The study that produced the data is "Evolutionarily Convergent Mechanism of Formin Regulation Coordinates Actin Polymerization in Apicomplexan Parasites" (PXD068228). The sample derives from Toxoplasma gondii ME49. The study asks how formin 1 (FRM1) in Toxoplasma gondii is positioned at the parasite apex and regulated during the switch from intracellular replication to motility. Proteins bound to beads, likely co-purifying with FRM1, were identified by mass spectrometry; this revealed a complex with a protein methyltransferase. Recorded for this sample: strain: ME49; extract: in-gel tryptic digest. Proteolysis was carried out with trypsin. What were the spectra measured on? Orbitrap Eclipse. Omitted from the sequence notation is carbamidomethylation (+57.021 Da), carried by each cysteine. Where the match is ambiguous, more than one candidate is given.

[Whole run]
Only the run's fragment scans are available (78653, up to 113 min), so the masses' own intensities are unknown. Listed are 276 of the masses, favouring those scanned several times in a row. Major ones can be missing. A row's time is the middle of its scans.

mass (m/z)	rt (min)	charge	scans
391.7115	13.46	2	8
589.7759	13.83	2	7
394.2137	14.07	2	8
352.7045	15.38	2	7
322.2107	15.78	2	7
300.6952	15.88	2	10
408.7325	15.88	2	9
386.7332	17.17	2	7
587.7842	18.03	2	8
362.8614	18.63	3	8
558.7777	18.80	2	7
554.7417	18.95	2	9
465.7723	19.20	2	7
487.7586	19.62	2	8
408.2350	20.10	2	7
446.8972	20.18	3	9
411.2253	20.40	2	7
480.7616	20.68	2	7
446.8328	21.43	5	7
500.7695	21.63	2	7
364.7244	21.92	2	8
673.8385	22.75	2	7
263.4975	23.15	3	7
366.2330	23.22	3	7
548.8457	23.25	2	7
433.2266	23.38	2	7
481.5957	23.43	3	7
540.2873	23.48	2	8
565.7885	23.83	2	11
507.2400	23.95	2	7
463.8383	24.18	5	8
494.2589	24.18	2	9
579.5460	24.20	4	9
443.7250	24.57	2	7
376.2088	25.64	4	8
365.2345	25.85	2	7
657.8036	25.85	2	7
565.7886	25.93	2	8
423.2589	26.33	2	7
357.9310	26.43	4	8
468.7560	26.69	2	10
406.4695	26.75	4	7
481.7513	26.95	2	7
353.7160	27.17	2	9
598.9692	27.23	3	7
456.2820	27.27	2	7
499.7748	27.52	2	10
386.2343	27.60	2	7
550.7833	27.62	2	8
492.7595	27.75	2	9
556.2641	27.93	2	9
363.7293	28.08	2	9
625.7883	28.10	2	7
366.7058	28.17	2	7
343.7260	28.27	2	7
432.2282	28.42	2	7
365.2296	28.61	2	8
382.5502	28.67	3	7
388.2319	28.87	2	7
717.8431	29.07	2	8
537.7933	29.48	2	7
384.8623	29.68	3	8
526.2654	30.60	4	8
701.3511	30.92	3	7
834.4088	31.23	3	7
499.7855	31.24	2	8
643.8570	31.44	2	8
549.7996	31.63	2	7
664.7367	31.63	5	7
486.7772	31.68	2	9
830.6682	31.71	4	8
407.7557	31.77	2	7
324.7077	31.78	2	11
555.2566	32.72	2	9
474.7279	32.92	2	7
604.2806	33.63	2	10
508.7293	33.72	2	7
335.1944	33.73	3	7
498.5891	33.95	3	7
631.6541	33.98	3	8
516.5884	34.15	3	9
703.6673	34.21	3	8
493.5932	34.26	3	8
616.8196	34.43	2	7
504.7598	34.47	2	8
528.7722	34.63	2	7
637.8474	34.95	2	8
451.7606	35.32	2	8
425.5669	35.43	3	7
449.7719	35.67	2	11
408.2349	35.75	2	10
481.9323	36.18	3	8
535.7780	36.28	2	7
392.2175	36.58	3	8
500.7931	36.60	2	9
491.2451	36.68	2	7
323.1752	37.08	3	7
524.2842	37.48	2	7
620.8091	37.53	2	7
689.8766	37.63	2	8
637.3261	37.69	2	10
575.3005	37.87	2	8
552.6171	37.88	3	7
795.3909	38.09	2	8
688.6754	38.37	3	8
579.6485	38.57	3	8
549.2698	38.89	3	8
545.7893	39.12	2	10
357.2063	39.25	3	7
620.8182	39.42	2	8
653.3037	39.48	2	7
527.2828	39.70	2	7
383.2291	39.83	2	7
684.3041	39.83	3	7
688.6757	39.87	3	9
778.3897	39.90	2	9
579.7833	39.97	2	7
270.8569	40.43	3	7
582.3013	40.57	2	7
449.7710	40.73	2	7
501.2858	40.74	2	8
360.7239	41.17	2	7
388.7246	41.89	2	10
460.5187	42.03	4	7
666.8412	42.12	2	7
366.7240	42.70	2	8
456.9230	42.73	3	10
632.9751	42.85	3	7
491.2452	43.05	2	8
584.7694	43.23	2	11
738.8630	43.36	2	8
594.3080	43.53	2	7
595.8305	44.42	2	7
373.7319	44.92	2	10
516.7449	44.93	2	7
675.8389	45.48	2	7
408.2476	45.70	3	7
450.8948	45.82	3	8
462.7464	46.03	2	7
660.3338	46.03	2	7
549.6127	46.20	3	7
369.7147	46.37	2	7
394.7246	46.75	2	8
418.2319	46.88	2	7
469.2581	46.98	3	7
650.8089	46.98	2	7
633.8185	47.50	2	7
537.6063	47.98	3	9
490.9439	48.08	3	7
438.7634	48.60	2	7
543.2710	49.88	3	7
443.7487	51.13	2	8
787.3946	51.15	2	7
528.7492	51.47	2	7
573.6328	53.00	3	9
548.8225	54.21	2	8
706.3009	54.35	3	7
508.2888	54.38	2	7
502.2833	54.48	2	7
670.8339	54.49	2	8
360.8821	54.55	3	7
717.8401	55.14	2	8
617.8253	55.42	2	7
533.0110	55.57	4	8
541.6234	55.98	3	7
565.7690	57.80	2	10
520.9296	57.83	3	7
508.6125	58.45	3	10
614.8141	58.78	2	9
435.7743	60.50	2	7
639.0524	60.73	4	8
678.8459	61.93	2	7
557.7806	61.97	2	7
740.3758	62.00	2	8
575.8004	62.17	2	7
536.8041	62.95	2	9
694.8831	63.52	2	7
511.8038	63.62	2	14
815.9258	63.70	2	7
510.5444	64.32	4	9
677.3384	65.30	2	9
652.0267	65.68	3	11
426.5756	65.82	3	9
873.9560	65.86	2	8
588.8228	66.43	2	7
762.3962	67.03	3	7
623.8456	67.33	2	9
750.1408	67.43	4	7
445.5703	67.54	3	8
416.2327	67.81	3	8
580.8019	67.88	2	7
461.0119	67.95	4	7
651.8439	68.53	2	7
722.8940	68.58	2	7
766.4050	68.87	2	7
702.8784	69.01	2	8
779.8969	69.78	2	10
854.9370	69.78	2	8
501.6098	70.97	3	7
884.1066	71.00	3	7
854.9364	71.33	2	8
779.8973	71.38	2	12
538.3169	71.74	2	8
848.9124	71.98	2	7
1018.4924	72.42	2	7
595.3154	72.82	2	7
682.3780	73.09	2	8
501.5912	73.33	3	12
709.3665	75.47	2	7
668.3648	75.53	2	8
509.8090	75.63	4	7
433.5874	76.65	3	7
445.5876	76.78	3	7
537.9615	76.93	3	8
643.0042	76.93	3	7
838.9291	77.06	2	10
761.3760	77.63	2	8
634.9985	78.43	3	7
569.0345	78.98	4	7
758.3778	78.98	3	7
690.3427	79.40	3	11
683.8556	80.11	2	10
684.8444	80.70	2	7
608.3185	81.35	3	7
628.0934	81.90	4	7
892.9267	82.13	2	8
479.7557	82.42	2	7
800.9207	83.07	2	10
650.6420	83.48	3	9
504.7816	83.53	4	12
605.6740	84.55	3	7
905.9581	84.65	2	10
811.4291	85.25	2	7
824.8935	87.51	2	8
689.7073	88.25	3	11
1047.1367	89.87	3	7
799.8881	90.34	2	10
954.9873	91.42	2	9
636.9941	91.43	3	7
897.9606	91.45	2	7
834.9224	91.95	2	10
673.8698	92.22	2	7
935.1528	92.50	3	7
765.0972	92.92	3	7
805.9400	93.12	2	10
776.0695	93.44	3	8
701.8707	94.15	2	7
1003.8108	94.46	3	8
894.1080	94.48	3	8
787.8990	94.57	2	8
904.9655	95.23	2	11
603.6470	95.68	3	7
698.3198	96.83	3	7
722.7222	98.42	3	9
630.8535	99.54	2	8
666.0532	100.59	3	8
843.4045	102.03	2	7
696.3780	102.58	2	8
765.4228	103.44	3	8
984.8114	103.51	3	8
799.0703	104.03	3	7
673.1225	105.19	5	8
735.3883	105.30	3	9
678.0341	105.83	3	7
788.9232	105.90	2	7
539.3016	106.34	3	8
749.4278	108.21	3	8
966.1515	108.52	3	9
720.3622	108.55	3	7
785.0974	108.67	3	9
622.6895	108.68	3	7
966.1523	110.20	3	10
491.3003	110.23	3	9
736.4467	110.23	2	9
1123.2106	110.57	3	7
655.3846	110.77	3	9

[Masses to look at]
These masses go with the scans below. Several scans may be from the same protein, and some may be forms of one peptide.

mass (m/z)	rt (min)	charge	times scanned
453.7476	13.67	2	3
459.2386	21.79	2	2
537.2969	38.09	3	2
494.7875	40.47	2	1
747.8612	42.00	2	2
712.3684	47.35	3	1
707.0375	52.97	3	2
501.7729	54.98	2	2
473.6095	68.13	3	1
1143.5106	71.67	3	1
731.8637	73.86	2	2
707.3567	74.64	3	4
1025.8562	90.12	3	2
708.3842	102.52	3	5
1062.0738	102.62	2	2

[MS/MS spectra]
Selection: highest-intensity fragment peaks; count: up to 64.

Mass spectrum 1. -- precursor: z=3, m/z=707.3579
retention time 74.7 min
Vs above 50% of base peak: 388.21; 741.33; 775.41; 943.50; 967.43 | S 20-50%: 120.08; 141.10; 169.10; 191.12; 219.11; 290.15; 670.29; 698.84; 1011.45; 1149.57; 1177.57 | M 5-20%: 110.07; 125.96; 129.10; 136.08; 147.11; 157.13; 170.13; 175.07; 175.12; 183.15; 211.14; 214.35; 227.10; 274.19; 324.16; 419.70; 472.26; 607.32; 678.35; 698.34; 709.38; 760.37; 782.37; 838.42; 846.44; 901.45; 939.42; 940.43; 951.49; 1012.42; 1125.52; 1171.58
Putative peptide: RPDWDAPEPIPAPAFGAQGK
Reliability: secure
Protein: C2H2-type domain-containing protein (TGME49_293630, A0A125YPX6)
Identified fragments:
ion	m/z
b8	967.43
y10	943.50
y8	775.41
b6	741.33
y8 2+	388.21
b10	1177.57
a10	1149.57
F immonium	120.08
internal AF	219.11
internal AP	169.10
b5	670.29
internal AP-CO	141.10
internal AF-CO	191.12
internal PI-CO	183.15
y10 2+	472.26
y6	607.32
y9	846.44
internal PEP	324.16
y1-H2O	129.10
y7	678.35
b7 2+	419.70
y1	147.11
internal PI	211.14

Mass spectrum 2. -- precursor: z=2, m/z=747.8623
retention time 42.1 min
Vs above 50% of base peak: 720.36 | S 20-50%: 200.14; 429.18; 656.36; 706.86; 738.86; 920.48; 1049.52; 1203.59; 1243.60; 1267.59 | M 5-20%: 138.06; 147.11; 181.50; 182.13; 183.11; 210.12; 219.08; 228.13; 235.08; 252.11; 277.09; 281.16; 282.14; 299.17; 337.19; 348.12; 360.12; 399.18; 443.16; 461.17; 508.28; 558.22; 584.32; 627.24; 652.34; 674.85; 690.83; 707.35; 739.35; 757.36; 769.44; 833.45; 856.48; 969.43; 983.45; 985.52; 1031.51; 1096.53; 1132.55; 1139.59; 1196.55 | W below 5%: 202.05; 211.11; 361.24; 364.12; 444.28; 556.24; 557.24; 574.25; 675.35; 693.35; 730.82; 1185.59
Putative peptide: QVAM(+15.99)ESIPDM(+15.99)TIK
Reliability: secure
Protein: C2H2-type domain-containing protein (TGME49_293630, A0A125YPX6)
Identified fragments:
ion	m/z
y6	720.36
precursor-H2O 2+	738.86
a2	200.14
y6-CH4SO	656.36
y11-CH4SO	1203.59
y8	920.48
y11	1267.59
y9	1049.52
b4-NH3	429.18
b2	228.13
y7	833.45
y9-CH4SO	985.52
y8-CH4SO	856.48
y10-CH4SO	1132.55
y10	1196.55
precursor-NH3 2+	739.35
b3	299.17
b3-NH3	282.14
internal AM(+15.99)E	348.12
b7-H2O	757.36
y4	508.28
b5-NH3	558.22
b2-H2O	210.12
internal PDM(+15.99)	360.12
y7-CH4SO	769.44
internal AM(+15.99)	219.08
internal M(+15.99)E	277.09
b3-H2O	281.16
internal PDM(+15.99)T	461.17
y1	147.11
y9-H2O	1031.51
b9-H2O	969.43
y3	361.24
b5-H2O	557.24
internal PDM(+15.99)TI	574.25
y4-CH4SO	444.28
b2-NH3	211.11
internal M(+15.99)ES	364.12
Probable second peptide in the scan: NHFISEDSAATFR, 2+, precursor 747.85. Ions: b2 252.11, b3 399.18, y6 652.34, y9 983.45, y10 1096.53, y11 1243.60

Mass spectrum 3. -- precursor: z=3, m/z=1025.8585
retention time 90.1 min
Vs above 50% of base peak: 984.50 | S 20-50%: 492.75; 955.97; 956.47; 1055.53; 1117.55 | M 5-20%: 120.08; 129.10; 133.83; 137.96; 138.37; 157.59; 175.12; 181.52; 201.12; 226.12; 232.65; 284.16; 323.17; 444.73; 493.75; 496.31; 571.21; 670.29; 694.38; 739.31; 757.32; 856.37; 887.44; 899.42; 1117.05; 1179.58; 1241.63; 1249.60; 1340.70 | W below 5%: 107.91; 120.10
Putative peptide: VISLTLSEPPQPPTCDVSVAPPAVCTPSR
Reliability: probable
Protein: C2H2-type domain-containing protein (TGME49_293630, A0A125YPX6)
Identified fragments:
ion	m/z
y9	984.50
y18 2+ isotope	956.47
y10	1055.53
y21 2+ isotope	1117.55
y18 2+	955.97
y9 2+	492.75
internal PPQ	323.17
y12	1241.63
y8	887.44
y21 2+	1117.05
internal PPTCDV	670.29
y13	1340.70
b5-H2O	496.31
internal PQ	226.12
internal IS	201.12
y1	175.12

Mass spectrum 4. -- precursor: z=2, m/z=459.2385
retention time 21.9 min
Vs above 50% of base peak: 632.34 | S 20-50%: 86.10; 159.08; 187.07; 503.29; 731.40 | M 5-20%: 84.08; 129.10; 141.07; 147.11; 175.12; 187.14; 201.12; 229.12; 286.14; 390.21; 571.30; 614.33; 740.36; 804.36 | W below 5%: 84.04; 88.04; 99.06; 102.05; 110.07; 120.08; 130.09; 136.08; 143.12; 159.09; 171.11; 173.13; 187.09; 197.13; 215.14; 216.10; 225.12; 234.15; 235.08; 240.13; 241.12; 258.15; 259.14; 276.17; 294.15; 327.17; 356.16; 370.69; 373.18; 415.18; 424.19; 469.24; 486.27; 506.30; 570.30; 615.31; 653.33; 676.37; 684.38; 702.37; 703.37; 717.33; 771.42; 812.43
Putative peptide: DAVELNTR
Reliability: secure
Protein: C2H2-type domain-containing protein (TGME49_293630, A0A125YPX6)
Identified fragments:
ion	m/z
y5	632.34
y4	503.29
y6	731.40
a2	159.08
b2	187.07
L/I immonium	86.10
y3	390.21
y5-H2O	614.33
internal VE-CO	201.12
internal VE	229.12
y1	175.12
b3	286.14
y2	276.17
y5-NH3	615.31
y3-NH3	373.18
E immonium	102.05
y2-NH3	259.14
internal AV-CO	143.12
y4-NH3	486.27
a1	88.04
E-H2O immonium	84.04
internal NT	216.10
a3	258.15
internal AV	171.11
b4	415.18

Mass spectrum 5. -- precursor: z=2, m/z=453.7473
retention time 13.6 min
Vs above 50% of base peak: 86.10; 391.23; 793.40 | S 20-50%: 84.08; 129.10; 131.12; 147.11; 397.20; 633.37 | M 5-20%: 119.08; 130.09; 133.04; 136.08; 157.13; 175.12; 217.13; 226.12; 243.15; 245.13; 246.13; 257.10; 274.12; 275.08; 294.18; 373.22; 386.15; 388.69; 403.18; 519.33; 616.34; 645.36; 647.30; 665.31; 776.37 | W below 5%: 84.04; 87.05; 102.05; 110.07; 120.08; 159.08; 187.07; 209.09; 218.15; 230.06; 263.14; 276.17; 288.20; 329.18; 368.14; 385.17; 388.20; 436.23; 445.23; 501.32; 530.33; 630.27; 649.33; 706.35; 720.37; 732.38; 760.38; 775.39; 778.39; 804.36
Putative peptide: LCNKPFK
Reliability: secure
Protein: C2H2-type domain-containing protein (TGME49_293630, A0A125YPX6)
Identified fragments:
ion	m/z
L/I immonium	86.10
y6	793.40
y3	391.23
y1-H2O	129.10
y5	633.37
y6 2+	397.20
K-NH3 immonium	84.08
y1	147.11
y1-NH3	130.09
y6-NH3	776.37
b2	274.12
y4	519.33
internal CN	275.08
internal PF	245.13
y2	294.18
y3-H2O	373.22
internal CNK	403.18
internal PF-CO	217.13
a2	246.13
internal NK	243.15
C(cam) immonium	133.04
y6-NH3 2+	388.69
y5-NH3	616.34
precursor-NH3 2+	445.23
y4-H2O	501.32
F immonium	120.08
b6	760.38
N immonium	87.05
y2-H2O	276.17
a6	732.38

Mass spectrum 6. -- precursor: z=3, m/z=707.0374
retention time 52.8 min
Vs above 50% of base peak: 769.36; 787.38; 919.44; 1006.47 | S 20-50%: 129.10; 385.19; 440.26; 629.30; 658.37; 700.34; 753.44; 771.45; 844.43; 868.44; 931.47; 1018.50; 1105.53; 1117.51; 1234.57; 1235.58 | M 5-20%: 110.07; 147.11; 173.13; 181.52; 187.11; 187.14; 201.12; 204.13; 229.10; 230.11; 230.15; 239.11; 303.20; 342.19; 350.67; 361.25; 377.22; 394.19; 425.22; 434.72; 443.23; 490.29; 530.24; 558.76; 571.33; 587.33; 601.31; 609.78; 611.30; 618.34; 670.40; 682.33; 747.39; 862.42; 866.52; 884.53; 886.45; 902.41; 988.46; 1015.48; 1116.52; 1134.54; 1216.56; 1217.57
Putative peptide: VTKPMITITQSGDEQETLK
Reliability: secure
Protein: C2H2-type domain-containing protein (TGME49_293630, A0A125YPX6)
Identified fragments:
ion	m/z
y9	1006.47
y8	919.44
y1-H2O	129.10
y11	1235.58
b7	771.45
y10-NH3	1117.51
b7-H2O	753.44
y6	747.39
y1	147.11
b6	670.40
y7	862.42
y8-NH3	902.41
y10	1134.54
b8	884.53
internal PMI	342.19
y5	618.34
y11-H2O	1217.57
b8-H2O	866.52
y3	361.25
internal PMIT	443.23
y9-H2O	988.46
y4	490.29
y10-H2O 2+	558.76
b7-H2O 2+	377.22
a2	173.13
b2	201.12
y11-NH3 2+	609.78
y10-H2O	1116.52

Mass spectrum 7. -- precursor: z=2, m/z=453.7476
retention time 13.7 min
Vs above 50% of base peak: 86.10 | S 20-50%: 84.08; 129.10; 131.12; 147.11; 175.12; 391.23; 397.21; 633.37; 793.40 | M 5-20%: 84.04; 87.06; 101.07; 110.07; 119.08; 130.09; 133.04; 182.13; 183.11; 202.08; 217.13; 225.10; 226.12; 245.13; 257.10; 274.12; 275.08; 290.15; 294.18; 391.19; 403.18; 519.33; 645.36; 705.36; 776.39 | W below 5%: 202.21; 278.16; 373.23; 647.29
The same precursor as scan 5 and at about the same time. The peaks in common include that scan's b2, y1, y2, y3, y4, y5, y6 and y6 2+.
Putative peptide: LCNKPFK
Reliability: secure
Protein: C2H2-type domain-containing protein (TGME49_293630, A0A125YPX6)
Identified fragments:
ion	m/z
L/I immonium	86.10
y6	793.40
y3	391.23
y1-H2O	129.10
K-NH3 immonium	84.08
y1	147.11
y5	633.37
y6 2+	397.21
y1-NH3	130.09
y2	294.18
C(cam) immonium	133.04
b2	274.12
internal CN	275.08
N immonium	87.06
y4	519.33
internal CNK	403.18
internal PF	245.13
internal PF-CO	217.13
y3-H2O	373.23

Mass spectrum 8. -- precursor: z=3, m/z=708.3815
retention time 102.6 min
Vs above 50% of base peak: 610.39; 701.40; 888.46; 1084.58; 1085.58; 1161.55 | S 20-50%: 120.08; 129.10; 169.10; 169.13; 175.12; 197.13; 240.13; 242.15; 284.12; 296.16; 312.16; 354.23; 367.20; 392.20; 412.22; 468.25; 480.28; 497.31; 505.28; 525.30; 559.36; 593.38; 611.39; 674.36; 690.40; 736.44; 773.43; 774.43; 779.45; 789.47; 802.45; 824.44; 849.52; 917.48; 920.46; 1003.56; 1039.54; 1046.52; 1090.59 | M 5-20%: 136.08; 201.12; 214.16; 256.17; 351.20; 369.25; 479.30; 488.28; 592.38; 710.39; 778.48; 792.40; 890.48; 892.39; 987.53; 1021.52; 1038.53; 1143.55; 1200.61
Putative peptide: QLAALLPAAIDEDTPVINMK
Reliability: probable
Protein: C2H2-type domain-containing protein (TGME49_293630, A0A125YPX6)
Identified fragments:
ion	m/z
y6	701.40
b6	610.39
y10	1161.55
y3	392.20
y4	505.28
y8	917.48
y7	802.45
internal PAA	240.13
b5	497.31
b4-NH3	367.20
y9	1046.52
b5-NH3	480.28
y1-H2O	129.10
b9	849.52
b2	242.15
internal PAAID	468.25
b3-NH3	296.16
b6-H2O	592.38
b8	778.48
a2	214.16
internal LAA	256.17
b5-H2O	479.30
y6 2+	351.20
internal LAAL	369.25
y10-H2O	1143.55

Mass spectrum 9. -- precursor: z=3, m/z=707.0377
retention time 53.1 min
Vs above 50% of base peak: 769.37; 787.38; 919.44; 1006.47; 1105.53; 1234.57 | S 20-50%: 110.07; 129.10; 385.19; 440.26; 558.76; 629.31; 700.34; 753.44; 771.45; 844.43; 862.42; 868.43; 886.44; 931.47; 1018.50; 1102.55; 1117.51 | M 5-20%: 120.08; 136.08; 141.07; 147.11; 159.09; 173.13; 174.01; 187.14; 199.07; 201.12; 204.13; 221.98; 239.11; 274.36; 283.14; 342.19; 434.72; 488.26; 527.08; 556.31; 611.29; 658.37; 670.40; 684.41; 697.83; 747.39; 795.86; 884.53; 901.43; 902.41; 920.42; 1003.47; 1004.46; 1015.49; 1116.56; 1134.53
The same precursor as scan 6 and at about the same time. Recurring here: scan 6's b7, b8, y1, y6, y7, y8, y9 and y10.
Putative peptide: VTKPMITITQSGDEQETLK
Reliability: secure
Protein: C2H2-type domain-containing protein (TGME49_293630, A0A125YPX6)
Identified fragments:
ion	m/z
y9	1006.47
y8	919.44
b7	771.45
y10-NH3	1117.51
y1-H2O	129.10
b7-H2O	753.44
y7	862.42
y10-H2O 2+	558.76
y10	1134.53
b8	884.53
b6	670.40
y6	747.39
y8-NH3	902.41
b2	201.12
y8-H2O	901.43
internal PMI	342.19
a2	173.13
y1	147.11

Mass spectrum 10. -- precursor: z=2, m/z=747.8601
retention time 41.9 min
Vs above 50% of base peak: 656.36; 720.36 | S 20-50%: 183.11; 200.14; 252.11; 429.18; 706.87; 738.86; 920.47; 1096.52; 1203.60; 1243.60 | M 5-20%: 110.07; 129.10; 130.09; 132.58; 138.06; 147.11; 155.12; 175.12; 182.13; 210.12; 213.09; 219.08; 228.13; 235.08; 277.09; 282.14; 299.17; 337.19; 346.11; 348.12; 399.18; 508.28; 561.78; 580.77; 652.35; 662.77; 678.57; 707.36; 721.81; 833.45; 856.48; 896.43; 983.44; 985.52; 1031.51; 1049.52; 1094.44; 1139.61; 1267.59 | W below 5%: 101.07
The same precursor as scan 2 and at about the same time. Shared peaks include that scan's b3, y1, y4, y6, y7, y8, y9 and y11.
Putative peptide: QVAM(+15.99)ESIPDM(+15.99)TIK
Reliability: secure
Protein: C2H2-type domain-containing protein (TGME49_293630, A0A125YPX6)
Identified fragments:
ion	m/z
y6	720.36
y6-CH4SO	656.36
a2	200.14
y11-CH4SO	1203.60
b4-NH3	429.18
y8	920.47
precursor-H2O 2+	738.86
y9	1049.52
b2	228.13
y11	1267.59
y1-H2O	129.10
b3-NH3	282.14
y9-CH4SO	985.52
y4	508.28
b3	299.17
y7	833.45
y1	147.11
internal AM(+15.99)	219.08
y8-CH4SO	856.48
internal M(+15.99)E	277.09
y9-H2O	1031.51
b2-H2O	210.12
internal PD	213.09
internal AM(+15.99)E	348.12
y1-NH3	130.09
a1	101.07

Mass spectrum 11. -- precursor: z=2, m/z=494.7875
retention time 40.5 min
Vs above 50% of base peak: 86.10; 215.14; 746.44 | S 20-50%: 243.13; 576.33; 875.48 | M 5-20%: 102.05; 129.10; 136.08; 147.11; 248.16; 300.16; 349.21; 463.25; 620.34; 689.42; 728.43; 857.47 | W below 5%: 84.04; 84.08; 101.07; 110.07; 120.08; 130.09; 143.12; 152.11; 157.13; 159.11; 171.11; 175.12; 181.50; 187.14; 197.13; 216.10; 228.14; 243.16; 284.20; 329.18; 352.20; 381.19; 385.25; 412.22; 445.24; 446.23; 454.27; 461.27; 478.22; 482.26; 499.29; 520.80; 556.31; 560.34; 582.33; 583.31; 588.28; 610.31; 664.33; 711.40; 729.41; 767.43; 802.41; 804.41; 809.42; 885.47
Putative peptide: LEGLLNTTK
Reliability: secure
Protein: C2H2-type domain-containing protein (TGME49_293630, A0A125YPX6)
Identified fragments:
ion	m/z
y7	746.44
L/I immonium	86.10
a2	215.14
y8	875.48
b2	243.13
y5	576.33
y4	463.25
b3	300.16
y3	349.21
y8-H2O	857.47
E immonium	102.05
y7-H2O	728.43
y1-H2O	129.10
y6	689.42
y2	248.16
y1	147.11
y4-NH3	446.23
K-NH3 immonium	84.08
y7-NH3	729.41
internal GL-CO	143.12
y1-NH3	130.09
y4-H2O	445.24
E-H2O immonium	84.04
internal GLL	284.20
internal GL	171.11
internal LNT	329.18
internal NT	216.10
internal LN	228.14

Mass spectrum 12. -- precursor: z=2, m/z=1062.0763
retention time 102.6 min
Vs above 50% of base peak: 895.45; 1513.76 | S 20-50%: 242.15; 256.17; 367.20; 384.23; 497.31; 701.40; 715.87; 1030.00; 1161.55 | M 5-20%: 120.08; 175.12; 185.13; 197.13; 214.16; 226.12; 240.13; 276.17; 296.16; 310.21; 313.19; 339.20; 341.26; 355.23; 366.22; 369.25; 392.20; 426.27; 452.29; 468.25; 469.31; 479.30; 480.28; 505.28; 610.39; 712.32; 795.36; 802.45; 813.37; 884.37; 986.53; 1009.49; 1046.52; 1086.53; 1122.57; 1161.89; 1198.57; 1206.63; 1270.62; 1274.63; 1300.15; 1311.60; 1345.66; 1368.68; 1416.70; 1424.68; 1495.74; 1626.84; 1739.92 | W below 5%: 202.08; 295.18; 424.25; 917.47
The same neutral mass as scan 8, in a different charge state and at about the same time. Shared peaks include scan 8's b6, y3, y4, y6, y7, y8, y9 and y10.
Putative peptide: QLAALLPAAIDEDTPVINMK
Reliability: secure
Protein: C2H2-type domain-containing protein (TGME49_293630, A0A125YPX6)
Identified fragments:
ion	m/z
y14	1513.76
y6	701.40
b4-NH3	367.20
b5	497.31
y10	1161.55
b4	384.23
internal LAA	256.17
b2	242.15
y7	802.45
b3	313.19
y15	1626.84
b3-NH3	296.16
internal LAAL	369.25
b5-NH3	480.28
y3	392.20
y11	1274.63
y14-H2O	1495.74
a5	469.31
y9	1046.52
b4-H2O	366.22
y4	505.28
internal PV	197.13
a2	214.16
y12	1345.66
b5-H2O	479.30
y13	1416.70
internal PVI	310.21
internal PAA	240.13
internal LA	185.13
b6	610.39
internal PAAID	468.25
y16	1739.92
b3-H2O	295.18
y8	917.47
internal PVIN	424.25

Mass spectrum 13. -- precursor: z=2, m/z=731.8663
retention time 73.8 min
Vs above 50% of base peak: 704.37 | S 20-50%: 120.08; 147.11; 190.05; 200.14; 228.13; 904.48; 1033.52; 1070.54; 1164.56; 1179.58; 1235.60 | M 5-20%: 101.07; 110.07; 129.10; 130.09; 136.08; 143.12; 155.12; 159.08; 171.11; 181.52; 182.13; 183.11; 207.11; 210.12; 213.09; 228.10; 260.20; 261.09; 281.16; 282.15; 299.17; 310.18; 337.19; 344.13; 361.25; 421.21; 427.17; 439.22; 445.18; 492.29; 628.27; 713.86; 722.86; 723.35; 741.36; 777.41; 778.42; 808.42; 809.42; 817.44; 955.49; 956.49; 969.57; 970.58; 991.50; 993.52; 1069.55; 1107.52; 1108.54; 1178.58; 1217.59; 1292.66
Compared with scan 10, the neutral mass is about 31.99 Da lighter. Recurring here: that scan's b2, b3 and y1. Shifted by that mass: that scan's y11 to 1235.60.
Putative peptide: QVAMESIPDMTIK
Reliability: secure
Protein: C2H2-type domain-containing protein (TGME49_293630, A0A125YPX6)
Identified fragments:
ion	m/z
y6	704.37
y11	1235.60
a2	200.14
y9	1033.52
y8	904.48
b2	228.13
y10	1164.56
y1	147.11
precursor-H2O 2+	722.86
b3	299.17
y1-H2O	129.10
internal PDMT	445.18
b6-H2O	628.27
b7-H2O	741.36
b3-NH3	282.15
internal VA	171.11
b3-H2O	281.16
y4	492.29
y1-NH3	130.09
y3	361.25
internal VA-CO	143.12
y2	260.20
y11-H2O	1217.59
b2-H2O	210.12
internal PD	213.09
precursor-NH3 2+	723.35
internal ME	261.09
internal PDM	344.13
a1	101.07

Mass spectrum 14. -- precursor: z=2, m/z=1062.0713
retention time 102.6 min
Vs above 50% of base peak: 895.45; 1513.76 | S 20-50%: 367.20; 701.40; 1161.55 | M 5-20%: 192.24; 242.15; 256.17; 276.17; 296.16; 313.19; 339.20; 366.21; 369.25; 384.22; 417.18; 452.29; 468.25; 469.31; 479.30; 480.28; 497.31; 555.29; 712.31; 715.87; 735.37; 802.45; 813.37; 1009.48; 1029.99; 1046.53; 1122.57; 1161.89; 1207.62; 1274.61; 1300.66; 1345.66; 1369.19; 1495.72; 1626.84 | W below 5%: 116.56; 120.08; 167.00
Same neutral mass as scan 8, in a different charge state and at about the same time. The peaks in common include scan 8's b2, b5, y6, y7, y9 and y10.
Putative peptide: QLAALLPAAIDEDTPVINMK
Reliability: secure
Protein: C2H2-type domain-containing protein (TGME49_293630, A0A125YPX6)
Identified fragments:
ion	m/z
y14	1513.76
y6	701.40
y10	1161.55
b4-NH3	367.20
b5	497.31
y7	802.45
b2	242.15
b4	384.22
y15	1626.84
b3	313.19
b4-H2O	366.21
internal LAA	256.17
internal LAAL	369.25
b5-NH3	480.28
a5	469.31
y12	1345.66
b3-NH3	296.16
y9	1046.53
internal PVINM	555.29
b5-H2O	479.30
internal PAAID	468.25

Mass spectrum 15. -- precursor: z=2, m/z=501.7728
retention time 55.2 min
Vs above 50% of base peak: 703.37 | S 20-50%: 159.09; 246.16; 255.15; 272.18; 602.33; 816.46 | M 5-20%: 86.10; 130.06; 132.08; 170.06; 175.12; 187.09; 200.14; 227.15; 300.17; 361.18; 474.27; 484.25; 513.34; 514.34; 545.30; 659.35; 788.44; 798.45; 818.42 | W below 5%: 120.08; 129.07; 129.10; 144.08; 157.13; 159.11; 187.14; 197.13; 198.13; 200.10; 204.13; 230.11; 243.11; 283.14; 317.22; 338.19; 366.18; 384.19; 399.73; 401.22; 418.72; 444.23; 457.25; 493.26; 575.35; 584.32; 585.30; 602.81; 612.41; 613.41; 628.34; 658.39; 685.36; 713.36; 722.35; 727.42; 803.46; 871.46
Putative peptide: WLTQLDAR
Reliability: secure
Protein: C2H2-type domain-containing protein (TGME49_293630, A0A125YPX6)
Identified fragments:
ion	m/z
y6	703.37
y2	246.16
a2	272.18
y7	816.46
W immonium	159.09
y5	602.33
L/I immonium	86.10
y4	474.27
b2	300.17
y1	175.12
y3	361.18
y7-H2O	798.45
y5-NH3	585.30
internal TQ	230.11
y7-H2O 2+	399.73
precursor-NH3 2+	493.26
b3	401.22
y6-H2O	685.36
y4-NH3	457.25
y5-H2O	584.32

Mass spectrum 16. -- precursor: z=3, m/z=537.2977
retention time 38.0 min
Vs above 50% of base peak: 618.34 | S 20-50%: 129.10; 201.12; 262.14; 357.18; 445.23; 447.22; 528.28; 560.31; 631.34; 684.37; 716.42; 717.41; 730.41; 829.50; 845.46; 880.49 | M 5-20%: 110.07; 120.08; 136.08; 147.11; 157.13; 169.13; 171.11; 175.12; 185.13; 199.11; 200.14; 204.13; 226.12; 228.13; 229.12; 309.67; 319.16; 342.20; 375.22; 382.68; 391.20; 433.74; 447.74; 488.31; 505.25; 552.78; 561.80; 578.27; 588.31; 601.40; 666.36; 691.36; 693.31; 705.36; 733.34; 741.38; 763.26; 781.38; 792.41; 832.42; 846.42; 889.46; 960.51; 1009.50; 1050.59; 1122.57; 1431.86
Putative peptide: KKHEEELDLIIDK
Reliability: secure
Protein: C2H2-type domain-containing protein (TGME49_293630, A0A125YPX6)
Identified fragments:
ion	m/z
b10 2+	618.34
b2 2+	129.10
y7	829.50
y2	262.14
y6	716.42
y1	147.11
b8 2+	505.25
y4	488.31
y3	375.22
b11-NH3 2+	666.36
H immonium	110.07
b9 2+	561.80
b8	1009.50
y5	601.40
b7 2+	447.74
b6 2+	391.20
b9	1122.57
b6-NH3 2+	382.68
internal LDL	342.20
b6	781.38
y12 2+	741.38
b9-H2O 2+	552.78

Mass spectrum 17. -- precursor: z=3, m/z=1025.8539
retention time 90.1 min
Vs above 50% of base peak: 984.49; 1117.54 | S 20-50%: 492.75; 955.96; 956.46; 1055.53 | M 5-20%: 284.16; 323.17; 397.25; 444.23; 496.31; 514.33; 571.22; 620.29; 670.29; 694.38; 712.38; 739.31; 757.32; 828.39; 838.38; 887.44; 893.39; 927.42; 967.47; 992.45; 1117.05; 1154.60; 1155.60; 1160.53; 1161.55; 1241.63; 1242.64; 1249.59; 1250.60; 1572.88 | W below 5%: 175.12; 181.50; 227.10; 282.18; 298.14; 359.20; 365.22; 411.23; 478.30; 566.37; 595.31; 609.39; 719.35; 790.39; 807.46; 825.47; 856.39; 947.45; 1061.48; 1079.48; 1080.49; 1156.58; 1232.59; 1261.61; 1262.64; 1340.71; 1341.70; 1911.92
Same precursor as scan 3 and at about the same time. Shared peaks include that scan's y8, y9, y9 2+, y10, y12, y13, y18 2+ and y21 2+.
Putative peptide: VISLTLSEPPQPPTCDVSVAPPAVCTPSR
Reliability: secure
Protein: C2H2-type domain-containing protein (TGME49_293630, A0A125YPX6)
Identified fragments:
ion	m/z
y9	984.49
y18 2+ isotope	956.46
y10	1055.53
y9 2+	492.75
y18 2+	955.96
y21 2+	1117.05
internal PPQ	323.17
y12 isotope	1242.64
y8	887.44
y12	1241.63
internal PPTCD	571.22
internal PPTCDV	670.29
y11 isotope	1155.60
y11	1154.60
y9-NH3	967.47
b5-H2O	496.31
y5	620.29
b5	514.33
y8 2+	444.23
y6	719.35
y7	790.39
b3-H2O	282.18
internal EP	227.10
b8-H2O	825.47
y1	175.12
y3	359.20
internal VAPP	365.22
b6-H2O	609.39
y13	1340.71
y18-NH3 2+	947.45

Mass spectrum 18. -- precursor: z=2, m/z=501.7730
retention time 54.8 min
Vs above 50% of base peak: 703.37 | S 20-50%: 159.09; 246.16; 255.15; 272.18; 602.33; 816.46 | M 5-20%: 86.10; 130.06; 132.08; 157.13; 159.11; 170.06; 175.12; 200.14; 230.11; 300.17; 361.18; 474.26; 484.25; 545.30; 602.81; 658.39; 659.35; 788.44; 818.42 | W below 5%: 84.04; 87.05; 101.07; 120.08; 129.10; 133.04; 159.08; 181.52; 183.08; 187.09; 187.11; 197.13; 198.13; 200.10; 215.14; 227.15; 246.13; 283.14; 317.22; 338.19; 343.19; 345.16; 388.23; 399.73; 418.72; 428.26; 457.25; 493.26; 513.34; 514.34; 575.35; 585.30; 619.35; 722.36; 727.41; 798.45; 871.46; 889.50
The same precursor as scan 15 and at about the same time. Recurring here: scan 15's b2, y1, y2, y3, y4, y5, y6 and y7.
Putative peptide: WLTQLDAR
Reliability: secure
Protein: C2H2-type domain-containing protein (TGME49_293630, A0A125YPX6)
Identified fragments:
ion	m/z
y6	703.37
y2	246.16
a2	272.18
y7	816.46
W immonium	159.09
y5	602.33
L/I immonium	86.10
y4	474.26
b2	300.17
y1	175.12
y3	361.18
internal TQ	230.11
y5-NH3	585.30
internal LT-H2O	197.13
y7-H2O	798.45
internal LT	215.14
Q immonium	101.07
y7-H2O 2+	399.73
Q-NH3 immonium	84.04
precursor-NH3 2+	493.26

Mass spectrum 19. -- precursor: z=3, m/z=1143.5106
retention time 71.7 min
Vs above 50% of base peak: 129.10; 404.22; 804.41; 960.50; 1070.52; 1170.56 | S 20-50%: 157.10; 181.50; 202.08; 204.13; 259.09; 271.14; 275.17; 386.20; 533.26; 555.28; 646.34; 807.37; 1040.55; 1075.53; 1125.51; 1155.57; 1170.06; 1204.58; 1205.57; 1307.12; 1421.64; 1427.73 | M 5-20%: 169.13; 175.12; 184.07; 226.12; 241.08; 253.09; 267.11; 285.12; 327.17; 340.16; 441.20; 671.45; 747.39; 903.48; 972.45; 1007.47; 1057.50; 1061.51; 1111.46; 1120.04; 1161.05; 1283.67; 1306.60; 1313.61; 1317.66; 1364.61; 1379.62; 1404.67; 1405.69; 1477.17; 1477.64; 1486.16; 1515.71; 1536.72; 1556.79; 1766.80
Putative peptide: GVNSTENDSDAPQTLDHDQSLEDGVGTLEEAGK
Reliability: secure
Protein: C2H2-type domain-containing protein (TGME49_293630, A0A125YPX6)
Identified fragments:
ion	m/z
y22 2+ isotope	1170.56
y8	804.41
y10	960.50
a2	129.10
y4	404.22
y3	275.17
y22 2+	1170.06
y5	533.26
y11	1075.53
y23 2+	1205.57
y2	204.13
b3	271.14
internal NS	202.08
y12	1204.58
b2	157.10
y6	646.34
y4-H2O	386.20
internal EE	259.09
internal PQTLD	555.28
internal PQ	226.12
y7	747.39
y13	1317.66
internal PQT	327.17
y22-H2O 2+	1161.05
b5-H2O	441.20
y25 2+	1306.60
internal EE-H2O	241.08
internal NS-H2O	184.07
b4-H2O	340.16
y9	903.48
y14	1404.67
y15-NH3	1515.71
internal DH	253.09
y20 2+	1057.50
y17-H2O	1766.80

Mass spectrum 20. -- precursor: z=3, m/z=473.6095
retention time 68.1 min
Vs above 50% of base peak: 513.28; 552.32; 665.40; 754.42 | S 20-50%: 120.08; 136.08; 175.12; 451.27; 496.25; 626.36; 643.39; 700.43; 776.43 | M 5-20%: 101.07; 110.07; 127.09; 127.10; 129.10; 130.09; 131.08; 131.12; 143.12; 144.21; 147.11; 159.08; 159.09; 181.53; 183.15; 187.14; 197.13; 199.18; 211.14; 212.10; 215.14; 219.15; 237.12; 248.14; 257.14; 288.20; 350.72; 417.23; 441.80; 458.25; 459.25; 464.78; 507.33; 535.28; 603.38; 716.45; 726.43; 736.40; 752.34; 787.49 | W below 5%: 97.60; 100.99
Putative peptide: QRLDLQITYLR
Reliability: secure
Protein: C2H2-type domain-containing protein (TGME49_293630, A0A125YPX6)
Identified fragments:
ion	m/z
y4	552.32
b4	513.28
y5	665.40
b6	754.42
y1	175.12
b5	626.36
y3	451.27
b4-NH3	496.25
Y immonium	136.08
y6-NH3	776.43
b4 2+	257.14
y2	288.20
a1	101.07
a6	726.43
internal IT-H2O	197.13
b4-H2O 2+	248.14
internal IT-CO	187.14
y4-NH3	535.28
internal IT	215.14

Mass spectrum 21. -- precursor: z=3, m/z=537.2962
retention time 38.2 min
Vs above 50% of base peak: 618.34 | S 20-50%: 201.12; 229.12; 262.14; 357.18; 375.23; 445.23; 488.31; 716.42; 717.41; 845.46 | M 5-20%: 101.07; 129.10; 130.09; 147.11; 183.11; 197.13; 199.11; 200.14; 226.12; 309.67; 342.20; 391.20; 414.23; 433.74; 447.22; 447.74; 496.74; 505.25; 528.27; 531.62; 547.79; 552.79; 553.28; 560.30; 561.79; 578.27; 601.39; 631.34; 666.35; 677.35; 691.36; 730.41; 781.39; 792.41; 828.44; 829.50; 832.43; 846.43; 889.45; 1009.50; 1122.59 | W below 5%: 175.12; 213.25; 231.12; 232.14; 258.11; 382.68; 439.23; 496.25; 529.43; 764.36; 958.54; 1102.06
Same precursor as scan 16 and at about the same time. The peaks in common include scan 16's b10 2+, y1, y2, y3, y4, y5, y6 and y7.
Putative peptide: KKHEEELDLIIDK
Reliability: secure
Protein: C2H2-type domain-containing protein (TGME49_293630, A0A125YPX6)
Identified fragments:
ion	m/z
b10 2+	618.34
y6	716.42
y2	262.14
y3	375.23
y4	488.31
internal LD	229.12
internal LD-CO	201.12
b9 2+	561.79
b8 2+	505.25
y7	829.50
b2 2+	129.10
y1	147.11
b8	1009.50
b7 2+	447.74
y5	601.39
y1-NH3	130.09
b6 2+	391.20
b9	1122.59
precursor-NH3 3+	531.62
b6	781.39
internal LDL	342.20
b9-NH3 2+	553.28
y11 2+	677.35
b9-H2O 2+	552.79
b8-NH3 2+	496.74
y8	958.54
b6-NH3 2+	382.68
b8-H2O 2+	496.25
b6-NH3	764.36
b7-NH3 2+	439.23

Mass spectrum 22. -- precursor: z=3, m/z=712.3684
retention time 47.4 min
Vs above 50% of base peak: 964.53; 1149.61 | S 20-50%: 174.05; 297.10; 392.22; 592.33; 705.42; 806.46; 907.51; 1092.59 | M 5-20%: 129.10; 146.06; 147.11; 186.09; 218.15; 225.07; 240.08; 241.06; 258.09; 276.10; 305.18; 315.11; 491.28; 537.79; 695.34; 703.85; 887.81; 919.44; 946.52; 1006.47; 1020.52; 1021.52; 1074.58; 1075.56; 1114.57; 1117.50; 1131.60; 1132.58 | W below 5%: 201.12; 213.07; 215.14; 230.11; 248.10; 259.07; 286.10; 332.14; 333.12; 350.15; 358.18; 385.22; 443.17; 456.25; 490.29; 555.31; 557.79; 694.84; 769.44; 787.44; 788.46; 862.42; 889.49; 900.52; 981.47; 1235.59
Against scan 9, the neutral mass is about 15.99 Da heavier. Recurring here: scan 9's b2, y1, y7, y8 and y9. Shifted by that mass: scan 9's b7 to 787.44, b8 to 900.52.
Putative peptide: VTKPM(+15.99)ITITQSGDEQETLK
Reliability: probable
Protein: C2H2-type domain-containing protein (TGME49_293630, A0A125YPX6)
Identified fragments:
ion	m/z
y9	1006.47
y8	919.44
y1-H2O	129.10
y10-NH3	1117.50
y1	147.11
y7	862.42
b7-H2O 2+	385.22
b7	787.44
b8	900.52
b2	201.12
y4	490.29

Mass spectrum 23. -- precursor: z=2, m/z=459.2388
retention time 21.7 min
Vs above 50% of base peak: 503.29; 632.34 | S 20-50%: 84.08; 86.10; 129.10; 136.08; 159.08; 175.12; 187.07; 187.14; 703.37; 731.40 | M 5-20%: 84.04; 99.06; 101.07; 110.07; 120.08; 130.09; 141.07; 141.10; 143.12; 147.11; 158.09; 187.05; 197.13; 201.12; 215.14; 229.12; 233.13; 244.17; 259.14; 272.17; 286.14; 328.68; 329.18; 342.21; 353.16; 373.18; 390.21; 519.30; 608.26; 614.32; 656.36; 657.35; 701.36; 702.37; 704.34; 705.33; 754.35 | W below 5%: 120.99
The same precursor as scan 4 and at about the same time. The peaks in common include that scan's b2, b3, y1, y3, y4, y5 and y6.
Putative peptide: DAVELNTR
Reliability: secure
Protein: C2H2-type domain-containing protein (TGME49_293630, A0A125YPX6)
Identified fragments:
ion	m/z
y5	632.34
y4	503.29
a2	159.08
L/I immonium	86.10
b2	187.07
y6	731.40
y1	175.12
y3	390.21
internal VE	229.12
internal VE-CO	201.12
internal LNT	329.18
y2-NH3	259.14
y1-NH3	158.09
b3	286.14
E-H2O immonium	84.04

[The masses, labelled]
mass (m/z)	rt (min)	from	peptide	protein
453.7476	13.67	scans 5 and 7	LCNKPFK	C2H2-type domain-containing protein (A0A125YPX6)
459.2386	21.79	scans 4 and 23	DAVELNTR	C2H2-type domain-containing protein (A0A125YPX6)
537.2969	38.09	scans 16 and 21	KKHEEELDLIIDK	C2H2-type domain-containing protein (A0A125YPX6)
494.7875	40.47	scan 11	LEGLLNTTK	C2H2-type domain-containing protein (A0A125YPX6)
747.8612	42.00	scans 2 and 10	QVAM(+15.99)ESIPDM(+15.99)TIK	C2H2-type domain-containing protein (A0A125YPX6)
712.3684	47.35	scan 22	VTKPM(+15.99)ITITQSGDEQETLK	C2H2-type domain-containing protein (A0A125YPX6)
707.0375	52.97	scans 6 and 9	VTKPMITITQSGDEQETLK	C2H2-type domain-containing protein (A0A125YPX6)
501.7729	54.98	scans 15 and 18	WLTQLDAR	C2H2-type domain-containing protein (A0A125YPX6)
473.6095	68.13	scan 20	QRLDLQITYLR	C2H2-type domain-containing protein (A0A125YPX6)
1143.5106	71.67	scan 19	GVNSTENDSDAPQTLDHDQSLEDGVGTLEEAGK	C2H2-type domain-containing protein (A0A125YPX6)
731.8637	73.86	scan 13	QVAMESIPDMTIK	C2H2-type domain-containing protein (A0A125YPX6)
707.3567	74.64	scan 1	RPDWDAPEPIPAPAFGAQGK	C2H2-type domain-containing protein (A0A125YPX6)
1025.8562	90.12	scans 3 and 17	VISLTLSEPPQPPTCDVSVAPPAVCTPSR	C2H2-type domain-containing protein (A0A125YPX6)
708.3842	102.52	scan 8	QLAALLPAAIDEDTPVINMK	C2H2-type domain-containing protein (A0A125YPX6)
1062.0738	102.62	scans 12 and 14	QLAALLPAAIDEDTPVINMK	C2H2-type domain-containing protein (A0A125YPX6)

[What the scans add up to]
- Scans 1, 2, 3, 4, 5, 6, 7, 8, 9, 10, 11, 12, 13, 14, 15, 16, 17, 18, 19, 20, 21, 22 and 23: 12 peptides of C2H2-type domain-containing protein (TGME49_293630, A0A125YPX6). These scans cover residues 320-380, 422-432, 447-454, 512-544, 557-593, 614-620, 631-643 and 779-798 of its 811 residues.